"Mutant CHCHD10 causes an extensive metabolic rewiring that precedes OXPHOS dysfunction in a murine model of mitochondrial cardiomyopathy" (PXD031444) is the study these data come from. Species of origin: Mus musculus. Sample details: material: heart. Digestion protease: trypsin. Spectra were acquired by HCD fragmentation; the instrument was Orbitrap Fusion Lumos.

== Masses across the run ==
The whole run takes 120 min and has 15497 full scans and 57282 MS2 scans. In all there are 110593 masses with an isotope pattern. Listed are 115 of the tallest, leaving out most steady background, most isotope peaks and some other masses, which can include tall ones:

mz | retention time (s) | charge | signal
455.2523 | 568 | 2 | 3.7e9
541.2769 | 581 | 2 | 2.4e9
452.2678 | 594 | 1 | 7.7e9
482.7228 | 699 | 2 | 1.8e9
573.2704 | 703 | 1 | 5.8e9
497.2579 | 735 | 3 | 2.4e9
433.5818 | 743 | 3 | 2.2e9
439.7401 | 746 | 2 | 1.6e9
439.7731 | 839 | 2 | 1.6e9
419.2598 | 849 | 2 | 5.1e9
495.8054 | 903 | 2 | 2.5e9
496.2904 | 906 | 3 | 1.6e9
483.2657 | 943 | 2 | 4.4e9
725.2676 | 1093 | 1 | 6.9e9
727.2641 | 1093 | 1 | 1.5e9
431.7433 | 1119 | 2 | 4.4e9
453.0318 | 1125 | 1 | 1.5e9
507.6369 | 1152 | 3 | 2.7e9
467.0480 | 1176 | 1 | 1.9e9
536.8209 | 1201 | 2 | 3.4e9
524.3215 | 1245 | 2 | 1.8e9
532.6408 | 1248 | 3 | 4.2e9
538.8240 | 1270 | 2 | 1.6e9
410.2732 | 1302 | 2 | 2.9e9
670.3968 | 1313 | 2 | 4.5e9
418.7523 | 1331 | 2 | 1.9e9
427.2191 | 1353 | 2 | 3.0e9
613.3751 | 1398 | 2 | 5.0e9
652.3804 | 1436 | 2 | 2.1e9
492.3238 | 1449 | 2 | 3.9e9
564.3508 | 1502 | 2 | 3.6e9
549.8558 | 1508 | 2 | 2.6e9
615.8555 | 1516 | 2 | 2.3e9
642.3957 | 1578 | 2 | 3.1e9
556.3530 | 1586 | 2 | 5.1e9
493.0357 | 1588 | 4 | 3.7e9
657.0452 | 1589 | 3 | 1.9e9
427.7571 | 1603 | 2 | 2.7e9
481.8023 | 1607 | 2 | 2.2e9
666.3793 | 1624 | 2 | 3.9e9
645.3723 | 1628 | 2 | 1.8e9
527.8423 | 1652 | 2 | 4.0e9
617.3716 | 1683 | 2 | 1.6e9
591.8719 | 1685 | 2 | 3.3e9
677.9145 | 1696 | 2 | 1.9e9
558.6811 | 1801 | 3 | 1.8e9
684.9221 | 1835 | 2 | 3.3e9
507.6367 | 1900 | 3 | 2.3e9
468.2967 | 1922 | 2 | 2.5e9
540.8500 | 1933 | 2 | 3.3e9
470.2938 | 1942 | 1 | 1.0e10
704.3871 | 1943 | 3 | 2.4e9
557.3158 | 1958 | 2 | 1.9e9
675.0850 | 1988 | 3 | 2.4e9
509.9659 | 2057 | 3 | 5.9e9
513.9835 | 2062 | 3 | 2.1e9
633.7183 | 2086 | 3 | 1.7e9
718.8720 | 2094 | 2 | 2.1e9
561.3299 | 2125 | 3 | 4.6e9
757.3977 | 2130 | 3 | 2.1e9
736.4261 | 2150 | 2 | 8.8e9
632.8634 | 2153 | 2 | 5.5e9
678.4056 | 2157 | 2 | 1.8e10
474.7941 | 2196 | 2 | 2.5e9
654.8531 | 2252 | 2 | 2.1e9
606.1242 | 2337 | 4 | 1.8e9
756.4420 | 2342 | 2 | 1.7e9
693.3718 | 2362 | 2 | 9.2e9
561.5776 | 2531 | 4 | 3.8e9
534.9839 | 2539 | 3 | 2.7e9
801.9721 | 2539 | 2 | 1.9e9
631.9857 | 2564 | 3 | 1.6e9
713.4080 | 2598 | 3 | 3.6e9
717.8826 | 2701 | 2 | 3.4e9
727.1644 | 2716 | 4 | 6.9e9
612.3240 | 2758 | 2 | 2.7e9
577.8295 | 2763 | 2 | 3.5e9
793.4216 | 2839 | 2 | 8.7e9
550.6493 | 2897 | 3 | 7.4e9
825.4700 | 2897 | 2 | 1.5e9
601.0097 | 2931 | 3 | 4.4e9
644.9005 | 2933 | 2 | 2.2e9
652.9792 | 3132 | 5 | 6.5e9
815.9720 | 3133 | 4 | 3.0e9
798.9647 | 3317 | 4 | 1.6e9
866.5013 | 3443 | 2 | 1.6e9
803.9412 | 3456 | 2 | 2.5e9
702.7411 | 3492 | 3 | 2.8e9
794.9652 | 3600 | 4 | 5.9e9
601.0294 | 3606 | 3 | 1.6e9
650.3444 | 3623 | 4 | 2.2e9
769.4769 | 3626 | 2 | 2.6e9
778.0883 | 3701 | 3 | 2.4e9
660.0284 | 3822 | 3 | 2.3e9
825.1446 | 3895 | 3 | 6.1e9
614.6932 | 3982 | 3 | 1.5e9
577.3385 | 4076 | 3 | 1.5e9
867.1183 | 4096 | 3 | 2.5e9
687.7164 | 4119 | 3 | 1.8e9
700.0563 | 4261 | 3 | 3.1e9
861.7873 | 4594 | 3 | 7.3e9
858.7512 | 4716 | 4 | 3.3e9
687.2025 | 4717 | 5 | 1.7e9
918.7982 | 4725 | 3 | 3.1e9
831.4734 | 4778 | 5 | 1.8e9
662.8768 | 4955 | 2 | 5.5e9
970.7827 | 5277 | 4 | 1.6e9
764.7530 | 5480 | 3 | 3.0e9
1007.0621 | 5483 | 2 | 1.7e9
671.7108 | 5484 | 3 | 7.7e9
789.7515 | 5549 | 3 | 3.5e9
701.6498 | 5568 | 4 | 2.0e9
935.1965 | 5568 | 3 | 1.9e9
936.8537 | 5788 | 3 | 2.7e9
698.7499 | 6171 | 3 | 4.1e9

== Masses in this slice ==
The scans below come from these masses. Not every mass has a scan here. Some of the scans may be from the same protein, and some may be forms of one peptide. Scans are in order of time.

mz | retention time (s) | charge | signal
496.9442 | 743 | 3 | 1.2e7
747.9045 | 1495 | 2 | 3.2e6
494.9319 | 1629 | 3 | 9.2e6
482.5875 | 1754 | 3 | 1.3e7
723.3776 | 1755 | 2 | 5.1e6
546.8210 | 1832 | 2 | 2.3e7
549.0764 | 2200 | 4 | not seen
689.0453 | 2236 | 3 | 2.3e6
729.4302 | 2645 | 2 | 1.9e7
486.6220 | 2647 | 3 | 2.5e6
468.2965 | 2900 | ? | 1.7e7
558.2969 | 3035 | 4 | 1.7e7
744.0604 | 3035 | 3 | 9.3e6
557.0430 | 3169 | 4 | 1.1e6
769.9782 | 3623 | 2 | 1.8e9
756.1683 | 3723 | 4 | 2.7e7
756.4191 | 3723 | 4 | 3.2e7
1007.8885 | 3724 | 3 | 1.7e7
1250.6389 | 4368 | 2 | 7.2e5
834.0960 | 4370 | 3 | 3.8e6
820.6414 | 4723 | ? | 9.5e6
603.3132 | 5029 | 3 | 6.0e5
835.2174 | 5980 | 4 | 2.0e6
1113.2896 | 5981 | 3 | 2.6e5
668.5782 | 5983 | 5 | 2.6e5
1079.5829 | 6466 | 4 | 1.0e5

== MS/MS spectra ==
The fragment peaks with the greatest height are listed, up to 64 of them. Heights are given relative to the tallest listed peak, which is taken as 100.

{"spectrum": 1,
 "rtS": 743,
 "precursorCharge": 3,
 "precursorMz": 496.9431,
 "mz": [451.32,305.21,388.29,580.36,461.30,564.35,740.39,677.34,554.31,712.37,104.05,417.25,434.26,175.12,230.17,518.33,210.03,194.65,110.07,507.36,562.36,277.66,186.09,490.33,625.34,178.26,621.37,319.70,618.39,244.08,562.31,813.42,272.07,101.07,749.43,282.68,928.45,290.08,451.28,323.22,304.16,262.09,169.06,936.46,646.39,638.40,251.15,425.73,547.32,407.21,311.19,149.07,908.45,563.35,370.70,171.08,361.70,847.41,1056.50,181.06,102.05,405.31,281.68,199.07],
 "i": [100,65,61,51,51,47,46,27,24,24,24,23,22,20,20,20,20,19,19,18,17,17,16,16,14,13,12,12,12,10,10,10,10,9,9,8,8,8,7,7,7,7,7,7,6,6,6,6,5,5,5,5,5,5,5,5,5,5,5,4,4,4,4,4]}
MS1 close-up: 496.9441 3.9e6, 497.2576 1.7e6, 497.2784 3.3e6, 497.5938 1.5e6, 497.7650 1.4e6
Potential peptides: {"MK(tmtpro)GQC(cam)EK(tmtpro)": 0.95}
Source protein: Clusterin (Clu, Q06890)
Interpreted peaks:
Imm-Q: 101.07
Imm-E: 102.05
Imm-M: 104.05
y(2)-18^2: 281.68
b(2)^2: 282.68
whole tag: 305.21
b(3)^2: 311.19
y(3)-18^2: 361.70
y(3)^2: 370.70
y(4)-18^2: 425.73
y(1): 451.32
b(2)-17: 547.32
y(2)-18: 562.36
b(2): 564.35
y(2): 580.36
internal K(tmtpro)GQ: 618.39
b(3): 621.37
y(3): 740.39
b(4): 749.43
y(5)-17: 908.45

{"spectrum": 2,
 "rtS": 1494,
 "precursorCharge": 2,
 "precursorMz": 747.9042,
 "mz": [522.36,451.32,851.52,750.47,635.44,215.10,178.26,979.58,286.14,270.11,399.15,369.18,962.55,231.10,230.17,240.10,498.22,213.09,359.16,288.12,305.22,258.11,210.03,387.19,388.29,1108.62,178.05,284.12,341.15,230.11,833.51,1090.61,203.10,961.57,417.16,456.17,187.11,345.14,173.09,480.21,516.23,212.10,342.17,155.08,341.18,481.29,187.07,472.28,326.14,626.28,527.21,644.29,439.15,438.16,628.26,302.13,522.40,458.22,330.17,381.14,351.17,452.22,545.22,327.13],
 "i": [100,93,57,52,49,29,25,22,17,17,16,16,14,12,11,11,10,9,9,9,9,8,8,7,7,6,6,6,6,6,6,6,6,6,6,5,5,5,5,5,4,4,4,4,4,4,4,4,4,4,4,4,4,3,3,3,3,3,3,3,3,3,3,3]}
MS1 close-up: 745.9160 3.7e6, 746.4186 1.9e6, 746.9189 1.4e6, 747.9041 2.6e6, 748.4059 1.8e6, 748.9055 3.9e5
Potential peptides: {"VDATEQTDLAK(tmtpro)": 0.99}
Source protein: Protein disulfide-isomerase A4 (Pdia4, P08003)
Interpreted peaks:
internal AT-18: 155.08
internal AT: 173.09
internal DA: 187.07
a(2): 187.11
internal TE-28: 203.10
internal QT-18: 212.10
internal TE-18: 213.09
b(2): 215.10
internal QT: 230.11
internal TE: 231.10
internal EQ-18: 240.10
internal EQ: 258.11
internal DAT-18: 270.11
internal ATE-18: 284.12
b(3): 286.14
internal DAT: 288.12
internal ATE: 302.13
whole tag: 305.22
internal QTD-18: 327.13
internal TDL: 330.17
internal TEQ-18: 341.15
internal QTD: 345.14
internal TEQ: 359.16
b(4)-18: 369.18
b(4): 387.19
internal DATE: 417.16
y(1): 451.32
internal QTDL: 458.22
y(6)-18^2: 481.29
b(5)-18: 498.22
b(5): 516.23
y(2): 522.36
b(6)-18: 626.28
y(3): 635.44
b(6): 644.29
y(4): 750.47
y(5)-18: 833.51
y(5): 851.52
y(6)-18: 961.57
y(6)-17: 962.55
y(6): 979.58
y(7)-18: 1090.61
y(7): 1108.62

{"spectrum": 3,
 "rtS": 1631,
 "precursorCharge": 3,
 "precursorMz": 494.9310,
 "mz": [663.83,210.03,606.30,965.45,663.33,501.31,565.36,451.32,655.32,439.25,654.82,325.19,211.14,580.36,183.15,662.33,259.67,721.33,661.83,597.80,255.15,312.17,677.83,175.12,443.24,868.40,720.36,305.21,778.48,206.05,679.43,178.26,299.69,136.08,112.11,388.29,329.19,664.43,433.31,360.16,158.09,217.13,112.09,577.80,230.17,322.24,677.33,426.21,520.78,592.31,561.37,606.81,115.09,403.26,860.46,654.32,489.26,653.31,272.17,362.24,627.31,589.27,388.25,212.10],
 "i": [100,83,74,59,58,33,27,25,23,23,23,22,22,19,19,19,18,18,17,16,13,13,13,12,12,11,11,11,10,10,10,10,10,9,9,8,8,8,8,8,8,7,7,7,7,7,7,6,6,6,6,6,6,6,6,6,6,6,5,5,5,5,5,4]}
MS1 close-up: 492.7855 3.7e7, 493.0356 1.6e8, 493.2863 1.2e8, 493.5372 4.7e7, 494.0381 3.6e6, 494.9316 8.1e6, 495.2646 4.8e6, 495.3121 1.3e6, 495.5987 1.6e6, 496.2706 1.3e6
Potential peptides: {"(tmtpro)-GRPFDYNGPR": 0.99}
Source protein: Protein disulfide-isomerase A4 (Pdia4, P08003)
Interpreted peaks:
Imm-R-17: 112.09
Imm-Y: 136.08
y(1)-17: 158.09
y(1): 175.12
y(2)-17: 255.15
b(2)^2: 259.67
y(2): 272.17
b(3)-17^2: 299.69
whole tag: 305.21
y(3)-17: 312.17
y(3): 329.19
internal PFD: 360.16
b(1): 362.24
y(4)-17: 426.21
b(5)^2: 439.25
y(4): 443.24
parent-17^3: 489.26
b(2)-17: 501.31
b(6)^2: 520.78
b(7)^2: 577.80
y(5)-17: 589.27
b(8)-17^2: 597.80
y(5): 606.30
y(6): 721.33
b(5)-17: 860.46
y(7): 868.40
y(8): 965.45

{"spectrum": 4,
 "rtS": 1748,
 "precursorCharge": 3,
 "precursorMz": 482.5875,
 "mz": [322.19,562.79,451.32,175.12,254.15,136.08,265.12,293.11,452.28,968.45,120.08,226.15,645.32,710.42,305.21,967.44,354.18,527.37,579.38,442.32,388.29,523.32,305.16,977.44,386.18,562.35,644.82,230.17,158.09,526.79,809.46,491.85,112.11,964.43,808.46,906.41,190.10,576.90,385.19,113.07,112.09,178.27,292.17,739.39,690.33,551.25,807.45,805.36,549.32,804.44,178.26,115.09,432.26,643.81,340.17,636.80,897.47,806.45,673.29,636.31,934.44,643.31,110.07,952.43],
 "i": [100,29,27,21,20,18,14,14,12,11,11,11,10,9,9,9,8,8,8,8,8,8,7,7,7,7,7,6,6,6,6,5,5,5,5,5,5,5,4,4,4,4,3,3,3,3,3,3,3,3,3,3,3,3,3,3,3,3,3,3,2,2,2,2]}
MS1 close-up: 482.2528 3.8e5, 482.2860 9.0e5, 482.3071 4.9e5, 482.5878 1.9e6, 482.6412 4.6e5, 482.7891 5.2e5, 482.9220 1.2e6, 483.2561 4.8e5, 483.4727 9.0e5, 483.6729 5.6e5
Potential peptides: {"(tmtpro)-FATDRNDFR": 0.99}
Source protein: Mitochondrial import receptor subunit TOM6 homolog (Tomm6, Q9CQN3)
Interpreted peaks:
Imm-R-17: 112.09
Imm-F: 120.08
y(1)-17: 158.09
y(1): 175.12
y(2)-17: 305.16
whole tag: 305.21
y(2): 322.19
y(5)^2: 354.18
internal DRN: 386.18
b(1): 452.28
b(2): 523.32
y(4): 551.25
b(7)^2: 562.79
y(5)-17: 690.33
b(4): 739.39
y(6)-17: 805.36
y(7)-17: 906.41
y(8)-17: 977.44

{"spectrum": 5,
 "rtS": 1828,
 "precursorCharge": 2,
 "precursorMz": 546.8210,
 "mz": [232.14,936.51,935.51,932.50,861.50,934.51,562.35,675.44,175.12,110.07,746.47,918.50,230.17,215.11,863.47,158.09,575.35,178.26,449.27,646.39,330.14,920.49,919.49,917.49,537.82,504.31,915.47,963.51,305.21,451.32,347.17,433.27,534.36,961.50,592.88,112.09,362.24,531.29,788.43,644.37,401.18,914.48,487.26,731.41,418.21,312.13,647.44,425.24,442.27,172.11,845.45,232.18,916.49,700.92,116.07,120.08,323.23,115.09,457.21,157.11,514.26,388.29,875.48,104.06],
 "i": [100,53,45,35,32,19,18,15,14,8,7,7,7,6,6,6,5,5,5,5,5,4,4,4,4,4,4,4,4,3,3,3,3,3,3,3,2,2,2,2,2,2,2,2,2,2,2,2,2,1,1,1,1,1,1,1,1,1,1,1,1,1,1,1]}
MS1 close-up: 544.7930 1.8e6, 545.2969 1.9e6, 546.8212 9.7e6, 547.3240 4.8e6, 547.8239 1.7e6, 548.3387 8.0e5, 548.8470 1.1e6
Potential peptides: {"(tmtpro)-GSLLADGR": 0.99}
Source protein: Ceruloplasmin (Cp, Q61147)
Interpreted peaks:
Imm-R-17: 112.09
y(1)-18: 157.11
y(1)-17: 158.09
y(1): 175.12
y(2)-17: 215.11
y(2): 232.14
whole tag: 305.21
y(3)-17: 330.14
y(3): 347.17
b(1): 362.24
y(4)-17: 401.18
y(4): 418.21
b(2): 449.27
y(5)-17: 514.26
y(5): 531.29
a(3): 534.36
parent-18^2: 537.82
b(3): 562.35
y(6): 644.37
a(4): 647.44
b(4): 675.44
y(7): 731.41
b(5): 746.47
b(6): 861.50

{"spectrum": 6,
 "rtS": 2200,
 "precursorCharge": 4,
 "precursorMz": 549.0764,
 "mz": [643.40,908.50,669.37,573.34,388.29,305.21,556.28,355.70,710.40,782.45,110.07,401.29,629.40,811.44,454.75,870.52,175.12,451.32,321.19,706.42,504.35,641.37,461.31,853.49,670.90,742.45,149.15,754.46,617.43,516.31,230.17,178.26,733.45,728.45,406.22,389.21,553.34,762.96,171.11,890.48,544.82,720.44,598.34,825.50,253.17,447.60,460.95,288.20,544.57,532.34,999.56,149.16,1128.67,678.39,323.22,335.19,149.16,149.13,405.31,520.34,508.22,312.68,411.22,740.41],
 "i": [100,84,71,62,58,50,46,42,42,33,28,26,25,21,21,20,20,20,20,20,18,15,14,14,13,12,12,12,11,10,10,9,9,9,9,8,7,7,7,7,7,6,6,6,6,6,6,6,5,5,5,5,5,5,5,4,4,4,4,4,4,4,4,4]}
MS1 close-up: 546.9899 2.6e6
Potential peptides: {"LRDNGLLAK(tmtpro)PTHGDIIR": 0.99}
Source protein: Ornithine aminotransferase, mitochondrial (Oat, P29758)
Interpreted peaks:
Imm-H: 110.07
internal GL: 171.11
y(1): 175.12
b(2)-17: 253.17
y(2): 288.20
whole tag: 305.21
b(6)^2: 335.19
y(6)^2: 355.70
y(3): 401.29
y(7)^2: 406.22
y(9)^3: 447.60
y(8)^2: 454.75
internal AK(tmtpro): 504.35
internal PTHGD: 508.22
y(4): 516.31
parent-18^4: 544.57
parent-17^4: 544.82
b(5): 556.28
y(5): 573.34
b(14)^3: 598.34
internal LAK(tmtpro): 617.43
a(6): 641.37
b(9)^2: 643.40
b(6): 669.37
y(9)^2: 670.90
y(10)^2: 706.42
y(6): 710.40
b(11)-18^2: 733.45
b(11)^2: 742.45
a(7): 754.46
y(11)^2: 762.96
b(7): 782.45
y(7): 811.44
a(8): 825.50
b(8): 853.49
y(8)-18: 890.48
y(8): 908.50

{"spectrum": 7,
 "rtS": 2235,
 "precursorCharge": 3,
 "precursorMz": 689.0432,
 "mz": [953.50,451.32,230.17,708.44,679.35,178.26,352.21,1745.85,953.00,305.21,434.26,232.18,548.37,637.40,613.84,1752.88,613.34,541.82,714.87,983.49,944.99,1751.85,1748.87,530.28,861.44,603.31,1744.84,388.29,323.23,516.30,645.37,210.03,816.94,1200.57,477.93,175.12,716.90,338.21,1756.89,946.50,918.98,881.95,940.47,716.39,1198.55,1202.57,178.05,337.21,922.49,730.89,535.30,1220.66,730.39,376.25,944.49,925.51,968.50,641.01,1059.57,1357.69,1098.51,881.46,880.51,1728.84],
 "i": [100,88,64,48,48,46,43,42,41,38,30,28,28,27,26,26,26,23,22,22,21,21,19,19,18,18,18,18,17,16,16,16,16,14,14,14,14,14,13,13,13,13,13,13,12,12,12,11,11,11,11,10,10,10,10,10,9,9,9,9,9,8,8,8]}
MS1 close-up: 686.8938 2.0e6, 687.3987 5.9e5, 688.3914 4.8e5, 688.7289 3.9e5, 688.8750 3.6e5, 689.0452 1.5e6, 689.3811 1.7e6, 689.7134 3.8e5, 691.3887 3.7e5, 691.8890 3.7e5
Potential peptides: {"(tmtpro)-ETK(tmtpro)DC(cam)DAWK(tmtpro)": 0.99}
Source protein: Ornithine aminotransferase, mitochondrial (Oat, P29758)
Interpreted peaks:
whole tag: 305.21
b(1): 434.26
y(1): 451.32
b(2): 535.30
b(4)^2: 541.82
y(2): 637.40
b(6)^2: 679.35
y(3): 708.44
b(7)^2: 714.87
y(5): 983.49
y(6): 1098.51
b(6): 1357.69

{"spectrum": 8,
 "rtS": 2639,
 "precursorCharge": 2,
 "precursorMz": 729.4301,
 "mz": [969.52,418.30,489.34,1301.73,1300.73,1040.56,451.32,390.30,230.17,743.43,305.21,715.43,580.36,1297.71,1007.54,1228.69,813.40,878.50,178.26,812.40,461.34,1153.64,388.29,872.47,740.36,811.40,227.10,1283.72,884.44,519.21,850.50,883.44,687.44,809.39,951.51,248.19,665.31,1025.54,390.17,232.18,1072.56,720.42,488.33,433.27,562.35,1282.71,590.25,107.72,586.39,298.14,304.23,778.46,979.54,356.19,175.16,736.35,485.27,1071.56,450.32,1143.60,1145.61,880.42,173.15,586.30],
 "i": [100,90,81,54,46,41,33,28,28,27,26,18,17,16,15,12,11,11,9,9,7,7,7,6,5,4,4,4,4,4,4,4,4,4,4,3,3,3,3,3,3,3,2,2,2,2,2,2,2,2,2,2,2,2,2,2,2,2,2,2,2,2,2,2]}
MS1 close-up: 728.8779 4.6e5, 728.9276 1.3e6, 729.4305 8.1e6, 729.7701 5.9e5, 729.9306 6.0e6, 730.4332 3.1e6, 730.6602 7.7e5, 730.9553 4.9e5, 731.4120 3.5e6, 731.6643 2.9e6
Potential peptides: {"(tmtpro)-LAPEYEK(tmtpro)": 0.99}
Source protein: Protein disulfide-isomerase A4 (Pdia4, P08003)
Interpreted peaks:
internal PE: 227.10
internal APE: 298.14
whole tag: 305.21
internal PEY: 390.17
a(1): 390.30
b(1): 418.30
y(1): 451.32
a(2): 461.34
y(5)^2: 485.27
b(2): 489.34
internal PEYE: 519.21
y(2)-18: 562.35
y(2): 580.36
b(3): 586.39
a(4): 687.44
b(4): 715.43
parent-18^2: 720.42
y(3): 743.43
a(5): 850.50
y(4): 872.47
b(5): 878.50
y(5)-18: 951.51
y(5): 969.52
a(6): 979.54
b(6): 1007.54
y(6): 1040.56

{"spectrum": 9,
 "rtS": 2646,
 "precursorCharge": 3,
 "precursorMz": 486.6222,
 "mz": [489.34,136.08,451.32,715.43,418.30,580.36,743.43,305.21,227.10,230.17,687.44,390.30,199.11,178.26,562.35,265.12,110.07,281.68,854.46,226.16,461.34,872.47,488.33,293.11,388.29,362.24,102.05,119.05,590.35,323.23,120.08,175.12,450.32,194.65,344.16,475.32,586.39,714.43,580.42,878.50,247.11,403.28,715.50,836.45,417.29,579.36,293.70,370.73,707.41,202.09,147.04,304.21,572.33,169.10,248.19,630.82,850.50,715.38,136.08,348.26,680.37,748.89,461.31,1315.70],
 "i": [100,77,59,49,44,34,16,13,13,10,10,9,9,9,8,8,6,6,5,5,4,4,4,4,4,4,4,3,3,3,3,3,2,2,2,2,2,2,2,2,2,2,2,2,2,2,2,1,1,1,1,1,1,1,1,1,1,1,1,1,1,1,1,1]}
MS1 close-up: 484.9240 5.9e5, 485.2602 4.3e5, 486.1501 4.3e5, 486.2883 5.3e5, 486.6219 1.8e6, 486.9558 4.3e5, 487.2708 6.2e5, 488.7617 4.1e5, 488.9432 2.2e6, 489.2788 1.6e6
The same neutral mass as scan 8, at another charge and at about the same time. The peaks in common include that scan's b(2), b(3), b(4), b(5), y(1), y(2), y(3) and y(4).
Potential peptides: {"(tmtpro)-LAPEYEK(tmtpro)": 0.99}
Source protein: Protein disulfide-isomerase A4 (Pdia4, P08003)
Interpreted peaks:
Imm-E: 102.05
Imm-Y: 136.08
internal AP: 169.10
internal PE-28: 199.11
y(1)^2: 226.16
internal PE: 227.10
internal EY-28: 265.12
y(2)-18^2: 281.68
internal EY: 293.11
whole tag: 305.21
a(1): 390.30
b(1): 418.30
y(1): 451.32
a(2): 461.34
b(2): 489.34
y(2)-18: 562.35
y(2): 580.36
b(3): 586.39
a(4): 687.44
b(4): 715.43
y(3): 743.43
a(5): 850.50
y(4)-18: 854.46
y(4): 872.47
b(5): 878.50

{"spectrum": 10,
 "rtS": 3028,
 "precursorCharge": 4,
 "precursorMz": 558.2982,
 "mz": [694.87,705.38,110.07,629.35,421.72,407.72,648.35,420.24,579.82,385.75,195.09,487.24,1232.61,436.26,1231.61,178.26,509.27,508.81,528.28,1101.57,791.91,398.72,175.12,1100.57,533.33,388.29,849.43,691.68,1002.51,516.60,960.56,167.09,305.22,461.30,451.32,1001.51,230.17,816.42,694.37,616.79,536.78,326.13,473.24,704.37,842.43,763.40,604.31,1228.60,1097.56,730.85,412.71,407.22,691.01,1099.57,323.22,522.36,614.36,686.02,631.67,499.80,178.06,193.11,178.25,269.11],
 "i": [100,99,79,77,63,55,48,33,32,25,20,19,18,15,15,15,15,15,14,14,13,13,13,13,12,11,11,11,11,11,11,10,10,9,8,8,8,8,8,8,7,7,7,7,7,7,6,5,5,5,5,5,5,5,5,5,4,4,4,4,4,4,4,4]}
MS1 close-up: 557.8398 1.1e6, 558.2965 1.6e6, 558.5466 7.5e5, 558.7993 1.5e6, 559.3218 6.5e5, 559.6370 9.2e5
Potential peptides: {"(tmtpro)-DIDGHMVC(cam)LDK(tmtpro)YR": 0.99}
Source protein: Phospholipid hydroperoxide glutathione peroxidase GPX4 (Gpx4, O70325)
Interpreted peaks:
Imm-H: 110.07
internal GH-28: 167.09
y(1): 175.12
internal GH: 195.09
internal HM: 269.11
whole tag: 305.22
internal GHM: 326.13
y(3)^2: 385.75
b(5)-18^2: 412.71
b(1): 420.24
b(5)^2: 421.72
b(6)^2: 487.24
y(5)^2: 499.80
y(9)^3: 509.27
y(10)^3: 528.28
b(2): 533.33
b(7)^2: 536.78
y(6)^2: 579.82
y(12)^3: 604.31
b(8)^2: 616.79
y(7)^2: 629.35
b(11)^3: 631.67
b(3): 648.35
b(12)^3: 686.02
y(8)^2: 694.87
b(4): 705.38
b(10)^2: 730.85
y(9)^2: 763.40
y(10)^2: 791.91
b(5): 842.43
y(11)^2: 849.43

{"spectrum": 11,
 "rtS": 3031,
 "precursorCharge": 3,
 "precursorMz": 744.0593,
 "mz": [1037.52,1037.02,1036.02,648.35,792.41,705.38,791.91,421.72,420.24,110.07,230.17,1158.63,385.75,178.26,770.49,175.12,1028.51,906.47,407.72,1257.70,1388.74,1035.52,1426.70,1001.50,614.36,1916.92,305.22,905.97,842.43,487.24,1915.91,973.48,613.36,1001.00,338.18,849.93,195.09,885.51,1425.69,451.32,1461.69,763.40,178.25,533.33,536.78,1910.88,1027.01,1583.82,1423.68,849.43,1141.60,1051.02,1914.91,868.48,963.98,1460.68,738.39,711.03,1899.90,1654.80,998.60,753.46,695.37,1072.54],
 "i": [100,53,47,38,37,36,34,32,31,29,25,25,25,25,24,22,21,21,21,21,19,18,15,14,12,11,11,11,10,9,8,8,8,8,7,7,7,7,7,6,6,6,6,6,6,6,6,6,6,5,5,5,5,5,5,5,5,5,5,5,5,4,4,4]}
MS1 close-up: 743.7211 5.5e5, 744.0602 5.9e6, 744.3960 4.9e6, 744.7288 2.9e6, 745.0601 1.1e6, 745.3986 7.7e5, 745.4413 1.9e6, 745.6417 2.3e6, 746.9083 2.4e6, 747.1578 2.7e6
The same neutral mass as scan 10, at another charge and at about the same time. The peaks in common include that scan's b(5)^2, b(6)^2, b(7)^2, y(1), y(3)^2, y(9)^2, y(10)^2 and y(11)^2.
Potential peptides: {"(tmtpro)-DIDGHMVC(cam)LDK(tmtpro)YR": 0.99}
Source protein: Phospholipid hydroperoxide glutathione peroxidase GPX4 (Gpx4, O70325)
Interpreted peaks:
Imm-H: 110.07
y(1): 175.12
internal GH: 195.09
whole tag: 305.22
y(2): 338.18
y(3)^2: 385.75
b(1): 420.24
b(5)^2: 421.72
b(6)^2: 487.24
b(2): 533.33
b(7)^2: 536.78
b(3): 648.35
b(4): 705.38
parent-17^3: 738.39
y(3)-17: 753.46
y(9)^2: 763.40
y(3): 770.49
y(10)^2: 791.91
y(10)^2 isotope: 792.41
b(5): 842.43
y(11)^2: 849.43
y(11)^2 isotope: 849.93
y(4)-17: 868.48
y(4): 885.51
y(12)^2: 905.97
y(12)^2 isotope: 906.47
b(6): 973.48
y(5): 998.60
b(7): 1072.54
y(6)-17: 1141.60
y(6): 1158.63
y(7): 1257.70
y(8): 1388.74
b(10): 1460.68
b(10) isotope: 1461.69

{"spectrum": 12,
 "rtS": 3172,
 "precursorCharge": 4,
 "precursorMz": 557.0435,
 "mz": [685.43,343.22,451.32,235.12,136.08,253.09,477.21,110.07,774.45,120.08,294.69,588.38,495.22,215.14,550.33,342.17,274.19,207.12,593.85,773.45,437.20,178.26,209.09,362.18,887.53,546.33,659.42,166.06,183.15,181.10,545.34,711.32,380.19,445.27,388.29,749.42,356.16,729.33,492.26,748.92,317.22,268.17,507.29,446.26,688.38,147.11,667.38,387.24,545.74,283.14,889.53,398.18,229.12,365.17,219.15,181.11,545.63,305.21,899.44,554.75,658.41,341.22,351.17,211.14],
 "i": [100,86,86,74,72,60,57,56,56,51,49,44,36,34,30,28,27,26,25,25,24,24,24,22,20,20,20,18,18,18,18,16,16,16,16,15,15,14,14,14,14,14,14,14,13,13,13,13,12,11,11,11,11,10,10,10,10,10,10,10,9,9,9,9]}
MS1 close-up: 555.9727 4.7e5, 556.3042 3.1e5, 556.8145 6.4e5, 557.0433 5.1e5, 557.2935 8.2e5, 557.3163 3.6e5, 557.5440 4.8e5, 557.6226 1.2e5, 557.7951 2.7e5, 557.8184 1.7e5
Potential peptides: {"ELHDPHYFSPIGFPHK(tmtpro)": 0.99}
Source protein: Clusterin (Clu, Q06890)
Interpreted peaks:
Imm-H: 110.07
Imm-F: 120.08
Imm-Y: 136.08
internal PI-28: 183.15
internal PH-28: 207.12
internal PI: 211.14
a(2): 215.14
internal PH: 235.12
internal HD: 253.09
internal PIG: 268.17
y(2)^2: 294.69
whole tag: 305.21
y(3)^2: 343.22
b(6)-18^2: 356.16
b(3)-18: 362.18
b(6)^2: 365.17
b(3): 380.19
internal PHY: 398.18
y(5)^2: 445.27
y(1): 451.32
b(4)-18: 477.21
b(4): 495.22
y(7)^2: 550.33
b(9)-18^2: 554.75
y(2): 588.38
y(8)^2: 593.85
y(9)^2: 667.38
y(3): 685.43
b(6)-18: 711.32
b(6): 729.33
y(10)^2: 748.92
y(10)^2 isotope: 749.42
y(5): 889.53

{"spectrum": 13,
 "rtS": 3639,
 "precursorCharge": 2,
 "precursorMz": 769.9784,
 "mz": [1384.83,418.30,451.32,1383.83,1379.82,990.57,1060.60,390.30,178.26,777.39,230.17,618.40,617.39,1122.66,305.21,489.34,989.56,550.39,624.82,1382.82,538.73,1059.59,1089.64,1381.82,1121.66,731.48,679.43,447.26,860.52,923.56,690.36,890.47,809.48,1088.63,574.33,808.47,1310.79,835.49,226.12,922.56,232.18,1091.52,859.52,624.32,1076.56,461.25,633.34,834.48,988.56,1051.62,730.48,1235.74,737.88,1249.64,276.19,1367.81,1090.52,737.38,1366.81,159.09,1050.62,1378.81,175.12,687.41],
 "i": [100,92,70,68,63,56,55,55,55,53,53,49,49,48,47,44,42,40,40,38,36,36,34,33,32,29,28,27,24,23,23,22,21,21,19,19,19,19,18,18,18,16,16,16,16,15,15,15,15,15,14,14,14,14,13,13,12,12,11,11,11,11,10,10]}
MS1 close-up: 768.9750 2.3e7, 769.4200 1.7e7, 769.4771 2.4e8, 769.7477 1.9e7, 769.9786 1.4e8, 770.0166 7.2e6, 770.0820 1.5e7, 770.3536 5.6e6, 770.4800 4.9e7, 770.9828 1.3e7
Potential peptides: {"(tmtpro)-IAQLEEVK(tmtpro) as its M+1 isotope": 0.90, "(tmtpro)-LAQERSVK(tmtpro)": 0.05}
Source protein: ATP synthase peripheral stalk subunit b, mitochondrial (Atp5pb, Q9CQQ7)
Interpreted peaks (top candidate):
whole tag: 305.21
a(1): 390.30
b(1): 418.30
y(1): 451.32
b(2): 489.34
y(2): 550.39
b(3): 617.39
b(3) isotope: 618.40
y(3): 679.43
b(4): 730.48
b(4) isotope: 731.48
y(4): 808.47
y(4) isotope: 809.48
b(5): 859.52
b(5) isotope: 860.52
b(6): 988.56
b(6) isotope: 989.56
Probably mixed in: (tmtpro)-RPTEIC(cam)ADPQFIIGGATR [z=3] - y(1) 175.12, y(5) 461.25, y(6) 574.33, y(7) 687.41, y(8) 834.48, y(10) 1059.59

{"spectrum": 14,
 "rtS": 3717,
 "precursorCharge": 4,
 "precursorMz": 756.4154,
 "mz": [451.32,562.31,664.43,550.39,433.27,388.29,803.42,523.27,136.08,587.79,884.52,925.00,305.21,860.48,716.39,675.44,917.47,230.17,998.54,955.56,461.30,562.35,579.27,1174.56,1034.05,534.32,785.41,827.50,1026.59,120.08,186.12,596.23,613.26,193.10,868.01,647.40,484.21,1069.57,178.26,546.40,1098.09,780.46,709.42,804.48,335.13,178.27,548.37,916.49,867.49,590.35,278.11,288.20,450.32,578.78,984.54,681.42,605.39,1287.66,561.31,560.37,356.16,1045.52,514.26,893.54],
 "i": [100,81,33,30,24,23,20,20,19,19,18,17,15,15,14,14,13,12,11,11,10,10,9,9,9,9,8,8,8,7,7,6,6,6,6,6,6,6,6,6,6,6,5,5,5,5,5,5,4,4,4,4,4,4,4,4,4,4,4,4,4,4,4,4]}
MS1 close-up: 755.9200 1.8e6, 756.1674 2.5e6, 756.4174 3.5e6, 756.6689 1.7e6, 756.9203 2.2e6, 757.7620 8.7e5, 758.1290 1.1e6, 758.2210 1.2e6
Potential peptides: {"(tmtpro)-QEPGSNQEIK(tmtpro)EFAAGYNVK(tmtpro) as its M+1 isotope": 0.99}
Source protein: Phospholipid hydroperoxide glutathione peroxidase GPX4 (Gpx4, O70325)
Interpreted peaks:
Imm-F: 120.08
Imm-Y: 136.08
internal YN: 278.11
whole tag: 305.21
internal GYN: 335.13
internal PGSN: 356.16
b(1): 433.27
y(1): 451.32
internal PGSNQ: 484.21
a(2): 534.32
internal IK(tmtpro): 546.40
y(2): 550.39
b(2): 562.31
internal K(tmtpro)E: 562.35
internal PGSNQE: 613.26
y(3)-17: 647.40
y(3): 664.43
internal EIK(tmtpro): 675.44
internal K(tmtpro)EF: 709.42
b(4): 716.39
internal K(tmtpro)EFA: 780.46
b(5)-18: 785.41
b(5): 803.42
internal EIK(tmtpro)E: 804.48
y(4): 827.50
b(10)^2: 860.48
y(5)-17: 867.49
y(10)^2: 868.01
y(5): 884.52
b(11)-17^2: 916.49
b(6): 917.47
b(11)^2: 925.00
y(6): 955.56
b(12)^2: 998.54
y(7): 1026.59
b(13)^2: 1034.05
b(7): 1045.52
b(14)^2: 1069.57
b(15)^2: 1098.09
b(8): 1174.56
b(9): 1287.66

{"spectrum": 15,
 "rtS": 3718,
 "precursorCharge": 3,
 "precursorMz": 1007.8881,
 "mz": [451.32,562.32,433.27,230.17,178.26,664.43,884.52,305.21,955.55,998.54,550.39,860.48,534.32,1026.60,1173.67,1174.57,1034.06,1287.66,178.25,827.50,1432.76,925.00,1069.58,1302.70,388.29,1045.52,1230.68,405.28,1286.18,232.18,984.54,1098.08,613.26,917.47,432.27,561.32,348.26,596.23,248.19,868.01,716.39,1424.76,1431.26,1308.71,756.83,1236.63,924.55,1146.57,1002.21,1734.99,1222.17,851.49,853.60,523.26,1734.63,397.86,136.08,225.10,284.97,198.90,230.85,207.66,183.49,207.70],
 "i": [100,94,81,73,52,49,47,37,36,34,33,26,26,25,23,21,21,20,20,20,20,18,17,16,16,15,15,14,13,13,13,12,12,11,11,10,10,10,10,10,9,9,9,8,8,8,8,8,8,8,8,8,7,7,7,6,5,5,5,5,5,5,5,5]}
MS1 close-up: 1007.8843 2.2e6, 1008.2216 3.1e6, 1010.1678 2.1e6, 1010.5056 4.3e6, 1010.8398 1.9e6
Potential peptides: {"(tmtpro)-QEPGSNQEIK(tmtpro)EFAAGYNVK(tmtpro)": 0.99}
Source protein: Phospholipid hydroperoxide glutathione peroxidase GPX4 (Gpx4, O70325)
Interpreted peaks:
Imm-Y: 136.08
whole tag: 305.21
a(1): 405.28
b(1): 433.27
y(1): 451.32
a(2): 534.32
y(2): 550.39
b(2): 562.32
y(3): 664.43
b(4): 716.39
y(4): 827.50
b(10)^2: 860.48
y(10)^2: 868.01
y(5): 884.52
b(6): 917.47
y(11)^2: 924.55
b(11)^2: 925.00
y(6): 955.55
b(12)^2: 998.54
parent-17^3: 1002.21
y(7): 1026.60
b(13)^2: 1034.06
b(7): 1045.52
b(14)^2: 1069.58
b(15)^2: 1098.08
a(8): 1146.57
y(8): 1173.67
b(8): 1174.57
y(17)-17^2: 1222.17
y(17)^2: 1230.68
b(17)^2: 1236.63
b(18)^2: 1286.18
b(9): 1287.66
y(9): 1302.70
y(10): 1734.99

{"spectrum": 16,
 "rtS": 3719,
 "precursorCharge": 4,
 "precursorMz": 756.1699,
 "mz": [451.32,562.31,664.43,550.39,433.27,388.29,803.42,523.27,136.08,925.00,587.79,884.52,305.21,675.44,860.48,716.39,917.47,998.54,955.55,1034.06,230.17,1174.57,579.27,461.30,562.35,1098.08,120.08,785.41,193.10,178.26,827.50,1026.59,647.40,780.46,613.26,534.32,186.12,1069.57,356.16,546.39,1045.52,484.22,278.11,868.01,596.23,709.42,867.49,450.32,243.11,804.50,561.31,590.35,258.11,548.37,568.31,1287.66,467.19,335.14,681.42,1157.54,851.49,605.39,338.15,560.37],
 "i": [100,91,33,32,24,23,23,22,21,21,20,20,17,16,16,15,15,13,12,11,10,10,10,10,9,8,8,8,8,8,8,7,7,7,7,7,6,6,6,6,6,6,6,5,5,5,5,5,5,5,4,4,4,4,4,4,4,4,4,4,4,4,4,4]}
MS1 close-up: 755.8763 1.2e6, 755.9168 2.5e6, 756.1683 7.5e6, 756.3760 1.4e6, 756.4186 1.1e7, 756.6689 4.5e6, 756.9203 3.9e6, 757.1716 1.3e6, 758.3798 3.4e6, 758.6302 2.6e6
Same neutral mass as scan 15, in a different charge state and at about the same time. Shared peaks include that scan's y(1), y(2), y(3), y(4), y(5), y(6), y(7) and y(10)^2.
Potential peptides: {"(tmtpro)-QEPGSNQEIK(tmtpro)EFAAGYNVK(tmtpro)": 0.99}
Source protein: Phospholipid hydroperoxide glutathione peroxidase GPX4 (Gpx4, O70325)
Interpreted peaks:
Imm-F: 120.08
Imm-Y: 136.08
internal NQ: 243.11
internal QE: 258.11
internal YN: 278.11
whole tag: 305.21
internal GYN: 335.14
internal PGSN: 356.16
b(1): 433.27
y(1): 451.32
internal PGSNQ: 484.22
a(2): 534.32
internal IK(tmtpro): 546.39
y(2): 550.39
b(2): 562.31
internal K(tmtpro)E: 562.35
internal PGSNQE: 613.26
y(3)-17: 647.40
y(3): 664.43
internal EIK(tmtpro): 675.44
internal K(tmtpro)EF: 709.42
b(4): 716.39
internal K(tmtpro)EFA: 780.46
b(5)-18: 785.41
b(5): 803.42
y(4): 827.50
b(10)^2: 860.48
y(5)-17: 867.49
y(10)^2: 868.01
y(5): 884.52
b(6): 917.47
b(11)^2: 925.00
y(6): 955.55
b(12)^2: 998.54
y(7): 1026.59
b(13)^2: 1034.06
b(7): 1045.52
b(14)^2: 1069.57
b(15)^2: 1098.08
b(8)-17: 1157.54
b(8): 1174.57
b(9): 1287.66

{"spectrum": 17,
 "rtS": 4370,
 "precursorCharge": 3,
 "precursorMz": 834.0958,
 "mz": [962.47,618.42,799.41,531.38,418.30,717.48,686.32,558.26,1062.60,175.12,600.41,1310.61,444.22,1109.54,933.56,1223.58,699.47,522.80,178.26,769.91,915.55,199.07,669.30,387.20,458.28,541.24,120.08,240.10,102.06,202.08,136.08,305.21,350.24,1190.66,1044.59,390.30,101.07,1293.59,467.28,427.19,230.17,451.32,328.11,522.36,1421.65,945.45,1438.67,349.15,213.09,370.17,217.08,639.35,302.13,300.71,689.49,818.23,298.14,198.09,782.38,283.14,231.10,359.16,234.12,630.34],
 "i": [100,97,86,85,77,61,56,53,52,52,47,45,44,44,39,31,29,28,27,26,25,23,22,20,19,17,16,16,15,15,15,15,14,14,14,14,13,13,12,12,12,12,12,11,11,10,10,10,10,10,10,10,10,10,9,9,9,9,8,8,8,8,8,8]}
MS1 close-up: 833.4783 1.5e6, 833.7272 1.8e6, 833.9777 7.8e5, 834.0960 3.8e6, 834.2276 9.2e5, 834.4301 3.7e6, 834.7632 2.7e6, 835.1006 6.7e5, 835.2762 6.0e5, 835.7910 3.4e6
Potential peptides: {"(tmtpro)-LISVDTEQSNFYLQNGPDR": 0.99}
Source protein: Ceruloplasmin (Cp, Q61147)
Interpreted peaks:
Imm-Q: 101.07
Imm-E: 102.06
Imm-F: 120.08
Imm-Y: 136.08
y(1): 175.12
internal DT-18: 199.07
internal SN: 202.08
internal PD: 213.09
internal DT: 217.08
internal TE: 231.10
internal SVD: 302.13
whole tag: 305.21
internal SNF: 349.15
internal TEQ: 359.16
y(3)-17: 370.17
y(3): 387.20
a(1): 390.30
b(1): 418.30
y(4)-17: 427.19
y(4): 444.22
b(2): 531.38
y(5)-17: 541.24
y(5): 558.26
b(3)-18: 600.41
b(3): 618.42
y(6)-17: 669.30
y(6): 686.32
a(4): 689.49
b(4)-18: 699.47
b(4): 717.48
y(7)-17: 782.38
y(7): 799.41
b(6)-18: 915.55
b(6): 933.56
y(8)-17: 945.45
y(8): 962.47
b(7)-18: 1044.59
b(7): 1062.60
y(9): 1109.54
b(8): 1190.66
y(10): 1223.58
y(11)-17: 1293.59
y(11): 1310.61
y(12)-17: 1421.65
y(12): 1438.67

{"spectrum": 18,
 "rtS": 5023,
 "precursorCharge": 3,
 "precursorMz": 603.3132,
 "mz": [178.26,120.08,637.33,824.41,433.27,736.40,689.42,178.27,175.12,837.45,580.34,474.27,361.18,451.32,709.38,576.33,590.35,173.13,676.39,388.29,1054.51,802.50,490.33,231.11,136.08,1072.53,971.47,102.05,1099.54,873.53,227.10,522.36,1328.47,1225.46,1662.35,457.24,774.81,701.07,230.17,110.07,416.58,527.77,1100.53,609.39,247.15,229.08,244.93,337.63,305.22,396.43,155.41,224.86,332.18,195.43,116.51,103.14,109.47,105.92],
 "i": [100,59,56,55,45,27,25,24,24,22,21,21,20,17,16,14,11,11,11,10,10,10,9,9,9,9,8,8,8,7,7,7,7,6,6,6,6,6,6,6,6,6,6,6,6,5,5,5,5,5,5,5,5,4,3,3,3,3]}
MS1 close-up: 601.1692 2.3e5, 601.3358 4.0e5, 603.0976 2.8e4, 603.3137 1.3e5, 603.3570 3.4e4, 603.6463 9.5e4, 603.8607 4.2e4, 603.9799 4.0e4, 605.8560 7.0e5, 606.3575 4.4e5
Potential peptides: {"(tmtpro)-QFEDFTVYLGER": 0.99}
Source protein: Ceruloplasmin (Cp, Q61147)
Interpreted peaks:
Imm-E: 102.05
Imm-F: 120.08
Imm-Y: 136.08
y(1): 175.12
whole tag: 305.22
y(3): 361.18
b(1): 433.27
y(4)-17: 457.24
y(4): 474.27
b(2): 580.34
y(5): 637.33
b(3): 709.38
y(6): 736.40
b(4): 824.41
y(7): 837.45
b(5): 971.47
b(6)-18: 1054.51
b(6): 1072.53
y(9): 1099.54

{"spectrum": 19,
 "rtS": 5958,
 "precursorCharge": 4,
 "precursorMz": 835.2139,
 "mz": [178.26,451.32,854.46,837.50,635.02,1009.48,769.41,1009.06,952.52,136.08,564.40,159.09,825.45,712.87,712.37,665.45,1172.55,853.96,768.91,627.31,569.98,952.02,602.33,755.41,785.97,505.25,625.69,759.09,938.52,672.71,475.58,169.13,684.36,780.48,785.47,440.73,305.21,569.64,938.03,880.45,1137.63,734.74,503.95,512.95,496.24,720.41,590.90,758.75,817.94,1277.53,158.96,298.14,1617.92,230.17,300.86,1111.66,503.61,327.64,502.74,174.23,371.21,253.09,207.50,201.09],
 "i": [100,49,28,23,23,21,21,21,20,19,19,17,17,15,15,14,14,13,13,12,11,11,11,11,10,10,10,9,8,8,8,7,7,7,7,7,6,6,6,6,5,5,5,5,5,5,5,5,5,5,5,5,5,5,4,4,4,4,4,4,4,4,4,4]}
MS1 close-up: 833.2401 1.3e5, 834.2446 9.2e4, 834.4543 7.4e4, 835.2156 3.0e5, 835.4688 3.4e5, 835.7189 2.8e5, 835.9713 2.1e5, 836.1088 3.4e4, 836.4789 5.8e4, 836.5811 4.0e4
Potential peptides: {"(tmtpro)-QRGPDEEHLGILGPVIWAEVGDTIK(tmtpro)": 0.99}
Source protein: Ceruloplasmin (Cp, Q61147)
Interpreted peaks:
Imm-W: 159.09
whole tag: 305.21
internal IWA: 371.21
y(1): 451.32
b(11)^3: 512.95
y(2): 564.40
b(13)^3: 569.64
b(13)^3 isotope: 569.98
b(8)^2: 627.31
b(15)^3: 635.02
y(3): 665.45
b(16)^3: 672.71
b(10)^2: 712.37
b(10)^2 isotope: 712.87
b(17)^3: 734.74
b(11)^2: 768.91
b(11)^2 isotope: 769.41
y(4): 780.48
b(12)^2: 825.45
y(5): 837.50
b(13)^2: 853.96
b(15)^2: 952.02
b(15)^2 isotope: 952.52
y(18)^2: 1111.66

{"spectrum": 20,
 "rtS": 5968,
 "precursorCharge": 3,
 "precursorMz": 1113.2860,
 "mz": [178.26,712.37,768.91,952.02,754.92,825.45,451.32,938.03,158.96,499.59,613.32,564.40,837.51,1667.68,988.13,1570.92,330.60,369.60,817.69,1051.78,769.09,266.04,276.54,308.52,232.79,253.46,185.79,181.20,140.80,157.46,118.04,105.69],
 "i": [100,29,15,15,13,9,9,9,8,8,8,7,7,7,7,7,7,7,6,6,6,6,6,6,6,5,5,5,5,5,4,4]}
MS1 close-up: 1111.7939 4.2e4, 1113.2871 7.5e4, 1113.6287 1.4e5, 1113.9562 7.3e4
Same neutral mass as scan 19, in a different charge state and at about the same time. Recurring here: that scan's b(10)^2, b(11)^2, b(12)^2, b(15)^2, y(1), y(2) and y(5).
Potential peptides: {"(tmtpro)-QRGPDEEHLGILGPVIWAEVGDTIK(tmtpro)": 0.90}
Source protein: Ceruloplasmin (Cp, Q61147)
Interpreted peaks:
y(1): 451.32
y(2): 564.40
b(10)^2: 712.37
b(11)^2: 768.91
b(12)^2: 825.45
y(5): 837.51
b(15)^2: 952.02

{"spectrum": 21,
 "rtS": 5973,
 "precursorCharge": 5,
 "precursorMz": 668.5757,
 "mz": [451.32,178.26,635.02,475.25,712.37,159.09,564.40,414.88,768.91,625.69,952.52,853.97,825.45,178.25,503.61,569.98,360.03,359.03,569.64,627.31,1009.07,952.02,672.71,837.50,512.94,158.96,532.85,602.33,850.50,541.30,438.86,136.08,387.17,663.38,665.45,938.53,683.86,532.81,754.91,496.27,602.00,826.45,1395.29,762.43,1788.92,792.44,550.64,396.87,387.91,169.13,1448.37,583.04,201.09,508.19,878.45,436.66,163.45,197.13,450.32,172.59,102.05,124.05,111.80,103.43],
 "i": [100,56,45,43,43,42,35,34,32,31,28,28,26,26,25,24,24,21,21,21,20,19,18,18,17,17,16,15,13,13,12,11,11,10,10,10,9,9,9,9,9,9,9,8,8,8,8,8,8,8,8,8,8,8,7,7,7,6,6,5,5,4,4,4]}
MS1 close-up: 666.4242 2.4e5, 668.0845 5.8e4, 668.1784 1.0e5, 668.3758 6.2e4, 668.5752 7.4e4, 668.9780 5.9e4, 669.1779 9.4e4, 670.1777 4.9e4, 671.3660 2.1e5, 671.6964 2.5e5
Potential peptides: {"(tmtpro)-QRGPDEEHLGILGPVIWAEVGDTIK(tmtpro) as its M+1 isotope": 0.99}
Source protein: Ceruloplasmin (Cp, Q61147)
Interpreted peaks:
Imm-E: 102.05
Imm-W: 159.09
internal PV-28: 169.13
internal PV: 197.13
internal AE: 201.09
internal WAE: 387.17
y(1): 451.32
b(10)^3: 475.25
b(11)^3: 512.94
b(12)^3: 550.64
y(2): 564.40
b(13)^3: 569.64
b(13)^3 isotope: 569.98
b(14)^3: 602.00
b(14)^3 isotope: 602.33
b(8)^2: 627.31
b(15)^3: 635.02
y(3): 665.45
b(16)^3: 672.71
b(9)^2: 683.86
b(10)^2: 712.37
b(11)^2: 768.91
b(12)^2: 825.45
y(5): 837.50
b(13)^2: 853.97
b(15)^2: 952.02
b(15)^2 isotope: 952.52

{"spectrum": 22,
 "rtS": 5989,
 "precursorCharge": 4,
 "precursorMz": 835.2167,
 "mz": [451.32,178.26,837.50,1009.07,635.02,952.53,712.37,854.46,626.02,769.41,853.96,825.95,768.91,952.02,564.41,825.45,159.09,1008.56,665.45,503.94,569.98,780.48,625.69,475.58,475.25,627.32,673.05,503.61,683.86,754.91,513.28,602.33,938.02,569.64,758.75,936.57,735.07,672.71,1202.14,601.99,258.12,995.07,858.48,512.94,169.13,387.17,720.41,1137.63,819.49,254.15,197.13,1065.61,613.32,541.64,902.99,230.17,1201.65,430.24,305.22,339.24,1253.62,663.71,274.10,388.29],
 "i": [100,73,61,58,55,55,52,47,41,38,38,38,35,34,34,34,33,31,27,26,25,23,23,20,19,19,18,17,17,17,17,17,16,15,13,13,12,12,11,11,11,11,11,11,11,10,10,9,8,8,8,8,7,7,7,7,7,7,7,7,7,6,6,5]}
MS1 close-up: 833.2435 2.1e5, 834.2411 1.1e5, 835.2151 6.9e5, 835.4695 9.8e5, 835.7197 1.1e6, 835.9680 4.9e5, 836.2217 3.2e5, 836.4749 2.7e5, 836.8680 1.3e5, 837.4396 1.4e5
Same neutral mass as scan 20, at another charge and at about the same time. Shared peaks include that scan's b(10)^2, b(11)^2, b(12)^2, b(15)^2, y(1), y(2) and y(5).
Potential peptides: {"(tmtpro)-QRGPDEEHLGILGPVIWAEVGDTIK(tmtpro)": 0.99}
Source protein: Ceruloplasmin (Cp, Q61147)
Interpreted peaks:
Imm-W: 159.09
internal PV-28: 169.13
internal PV: 197.13
internal GPV: 254.15
internal WA: 258.12
internal GDT: 274.10
whole tag: 305.22
internal WAE: 387.17
y(1): 451.32
b(10)^3: 475.25
b(10)^3 isotope: 475.58
b(11)^3: 512.94
b(11)^3 isotope: 513.28
y(2): 564.41
b(13)^3: 569.64
b(13)^3 isotope: 569.98
b(14)^3: 601.99
b(14)^3 isotope: 602.33
b(8)^2: 627.32
b(15)^3: 635.02
y(3): 665.45
b(16)^3: 672.71
b(16)^3 isotope: 673.05
b(9)^2: 683.86
b(10)^2: 712.37
b(11)^2: 768.91
b(11)^2 isotope: 769.41
y(4): 780.48
y(5)-18: 819.49
b(12)^2: 825.45
b(12)^2 isotope: 825.95
y(5): 837.50
b(13)^2: 853.96
b(13)^2 isotope: 854.46
b(5): 858.48
y(6): 936.57
b(15)^2: 952.02
b(15)^2 isotope: 952.53
b(16)^2: 1008.56
b(16)^2 isotope: 1009.07
y(7): 1065.61
b(19)^2: 1201.65
b(19)^2 isotope: 1202.14
b(8): 1253.62

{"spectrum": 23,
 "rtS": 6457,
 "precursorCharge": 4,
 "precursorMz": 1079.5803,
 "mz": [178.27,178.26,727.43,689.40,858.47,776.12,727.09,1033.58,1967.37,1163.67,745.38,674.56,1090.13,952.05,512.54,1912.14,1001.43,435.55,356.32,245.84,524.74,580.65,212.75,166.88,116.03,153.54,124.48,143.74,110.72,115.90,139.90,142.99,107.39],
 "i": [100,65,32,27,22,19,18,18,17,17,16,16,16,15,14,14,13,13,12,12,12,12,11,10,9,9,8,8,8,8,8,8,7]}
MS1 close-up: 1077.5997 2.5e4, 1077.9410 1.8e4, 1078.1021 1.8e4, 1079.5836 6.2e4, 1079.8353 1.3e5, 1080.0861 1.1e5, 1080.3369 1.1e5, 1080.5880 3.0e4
Potential peptides: {"(tmtpro)-QK(tmtpro)DVDK(tmtpro)EFYLFPTVFDENESLLLDDNIR": 0.60}
Source protein: Ceruloplasmin (Cp, Q61147), if the peptide is right
Interpreted peaks:
b(9)^3: 689.40
b(10)^3: 727.09
b(10)^3 isotope: 727.43
y(6): 745.38
b(11)^3: 776.12
y(7): 858.47
b(8)^2: 952.05
b(9)^2: 1033.58
b(10)^2: 1090.13
b(11)^2: 1163.67

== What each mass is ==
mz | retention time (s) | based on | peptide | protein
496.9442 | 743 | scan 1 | MK(tmtpro)GQC(cam)EK(tmtpro) | Clu
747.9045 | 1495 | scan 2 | VDATEQTDLAK(tmtpro) | Pdia4
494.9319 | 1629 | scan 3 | (tmtpro)-GRPFDYNGPR | Pdia4
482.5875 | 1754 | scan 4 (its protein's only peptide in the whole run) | (tmtpro)-FATDRNDFR | Tomm6 (rests on one peptide)
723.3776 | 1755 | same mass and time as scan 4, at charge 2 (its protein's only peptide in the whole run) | (tmtpro)-FATDRNDFR | Tomm6 (rests on one peptide)
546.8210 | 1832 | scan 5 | (tmtpro)-GSLLADGR | Cp
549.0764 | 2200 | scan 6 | LRDNGLLAK(tmtpro)PTHGDIIR | Oat
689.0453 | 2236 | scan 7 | (tmtpro)-ETK(tmtpro)DC(cam)DAWK(tmtpro) | Oat
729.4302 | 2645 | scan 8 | (tmtpro)-LAPEYEK(tmtpro) | Pdia4
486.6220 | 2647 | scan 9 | (tmtpro)-LAPEYEK(tmtpro) | Pdia4
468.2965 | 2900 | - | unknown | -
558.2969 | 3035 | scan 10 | (tmtpro)-DIDGHMVC(cam)LDK(tmtpro)YR | Gpx4
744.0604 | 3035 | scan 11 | (tmtpro)-DIDGHMVC(cam)LDK(tmtpro)YR | Gpx4
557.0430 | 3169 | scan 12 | ELHDPHYFSPIGFPHK(tmtpro) | Clu
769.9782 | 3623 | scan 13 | (tmtpro)-IAQLEEVK(tmtpro) as its M+1 isotope | Atp5pb
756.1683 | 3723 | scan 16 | (tmtpro)-QEPGSNQEIK(tmtpro)EFAAGYNVK(tmtpro) | Gpx4
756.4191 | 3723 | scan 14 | (tmtpro)-QEPGSNQEIK(tmtpro)EFAAGYNVK(tmtpro) as its M+1 isotope | Gpx4
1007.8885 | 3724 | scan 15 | (tmtpro)-QEPGSNQEIK(tmtpro)EFAAGYNVK(tmtpro) | Gpx4
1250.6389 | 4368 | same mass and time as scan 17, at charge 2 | (tmtpro)-LISVDTEQSNFYLQNGPDR | Cp
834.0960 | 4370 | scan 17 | (tmtpro)-LISVDTEQSNFYLQNGPDR | Cp
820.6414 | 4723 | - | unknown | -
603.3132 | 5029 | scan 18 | (tmtpro)-QFEDFTVYLGER | Cp
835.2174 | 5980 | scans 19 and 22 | (tmtpro)-QRGPDEEHLGILGPVIWAEVGDTIK(tmtpro) | Cp
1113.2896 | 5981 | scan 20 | (tmtpro)-QRGPDEEHLGILGPVIWAEVGDTIK(tmtpro) | Cp
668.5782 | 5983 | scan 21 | (tmtpro)-QRGPDEEHLGILGPVIWAEVGDTIK(tmtpro) as its M+1 isotope | Cp
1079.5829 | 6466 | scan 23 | (tmtpro)-QK(tmtpro)DVDK(tmtpro)EFYLFPTVFDENESLLLDDNIR (uncertain) | Cp, if the peptide is right

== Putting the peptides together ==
- Scans 1 and 12: 2 peptides of Clusterin (Clu, Q06890). These scans cover residues 198-213 and 297-303 of its 448 residues.
- Scans 2, 3, 8 and 9: 3 peptides of Protein disulfide-isomerase A4 (Pdia4, P08003). These scans cover residues 205-211, 228-238 and 254-263 of its 638 residues.
- Scans 5, 17, 18, 19, 20, 21 and 22: 4 peptides of Ceruloplasmin (Cp, Q61147). These scans cover residues 44-62, 437-461, 558-565 and 716-727 of its 1061 residues. Scan 23 may belong here too.
- Scans 6 and 7: 2 peptides of Ornithine aminotransferase, mitochondrial (Oat, P29758). These scans cover residues 384-392 and 397-413 of its 439 residues.
- Scans 10, 11, 14, 15 and 16: 2 peptides of Phospholipid hydroperoxide glutathione peroxidase GPX4 (Gpx4, O70325). These scans cover residues 48-60 and 108-126 of its 197 residues.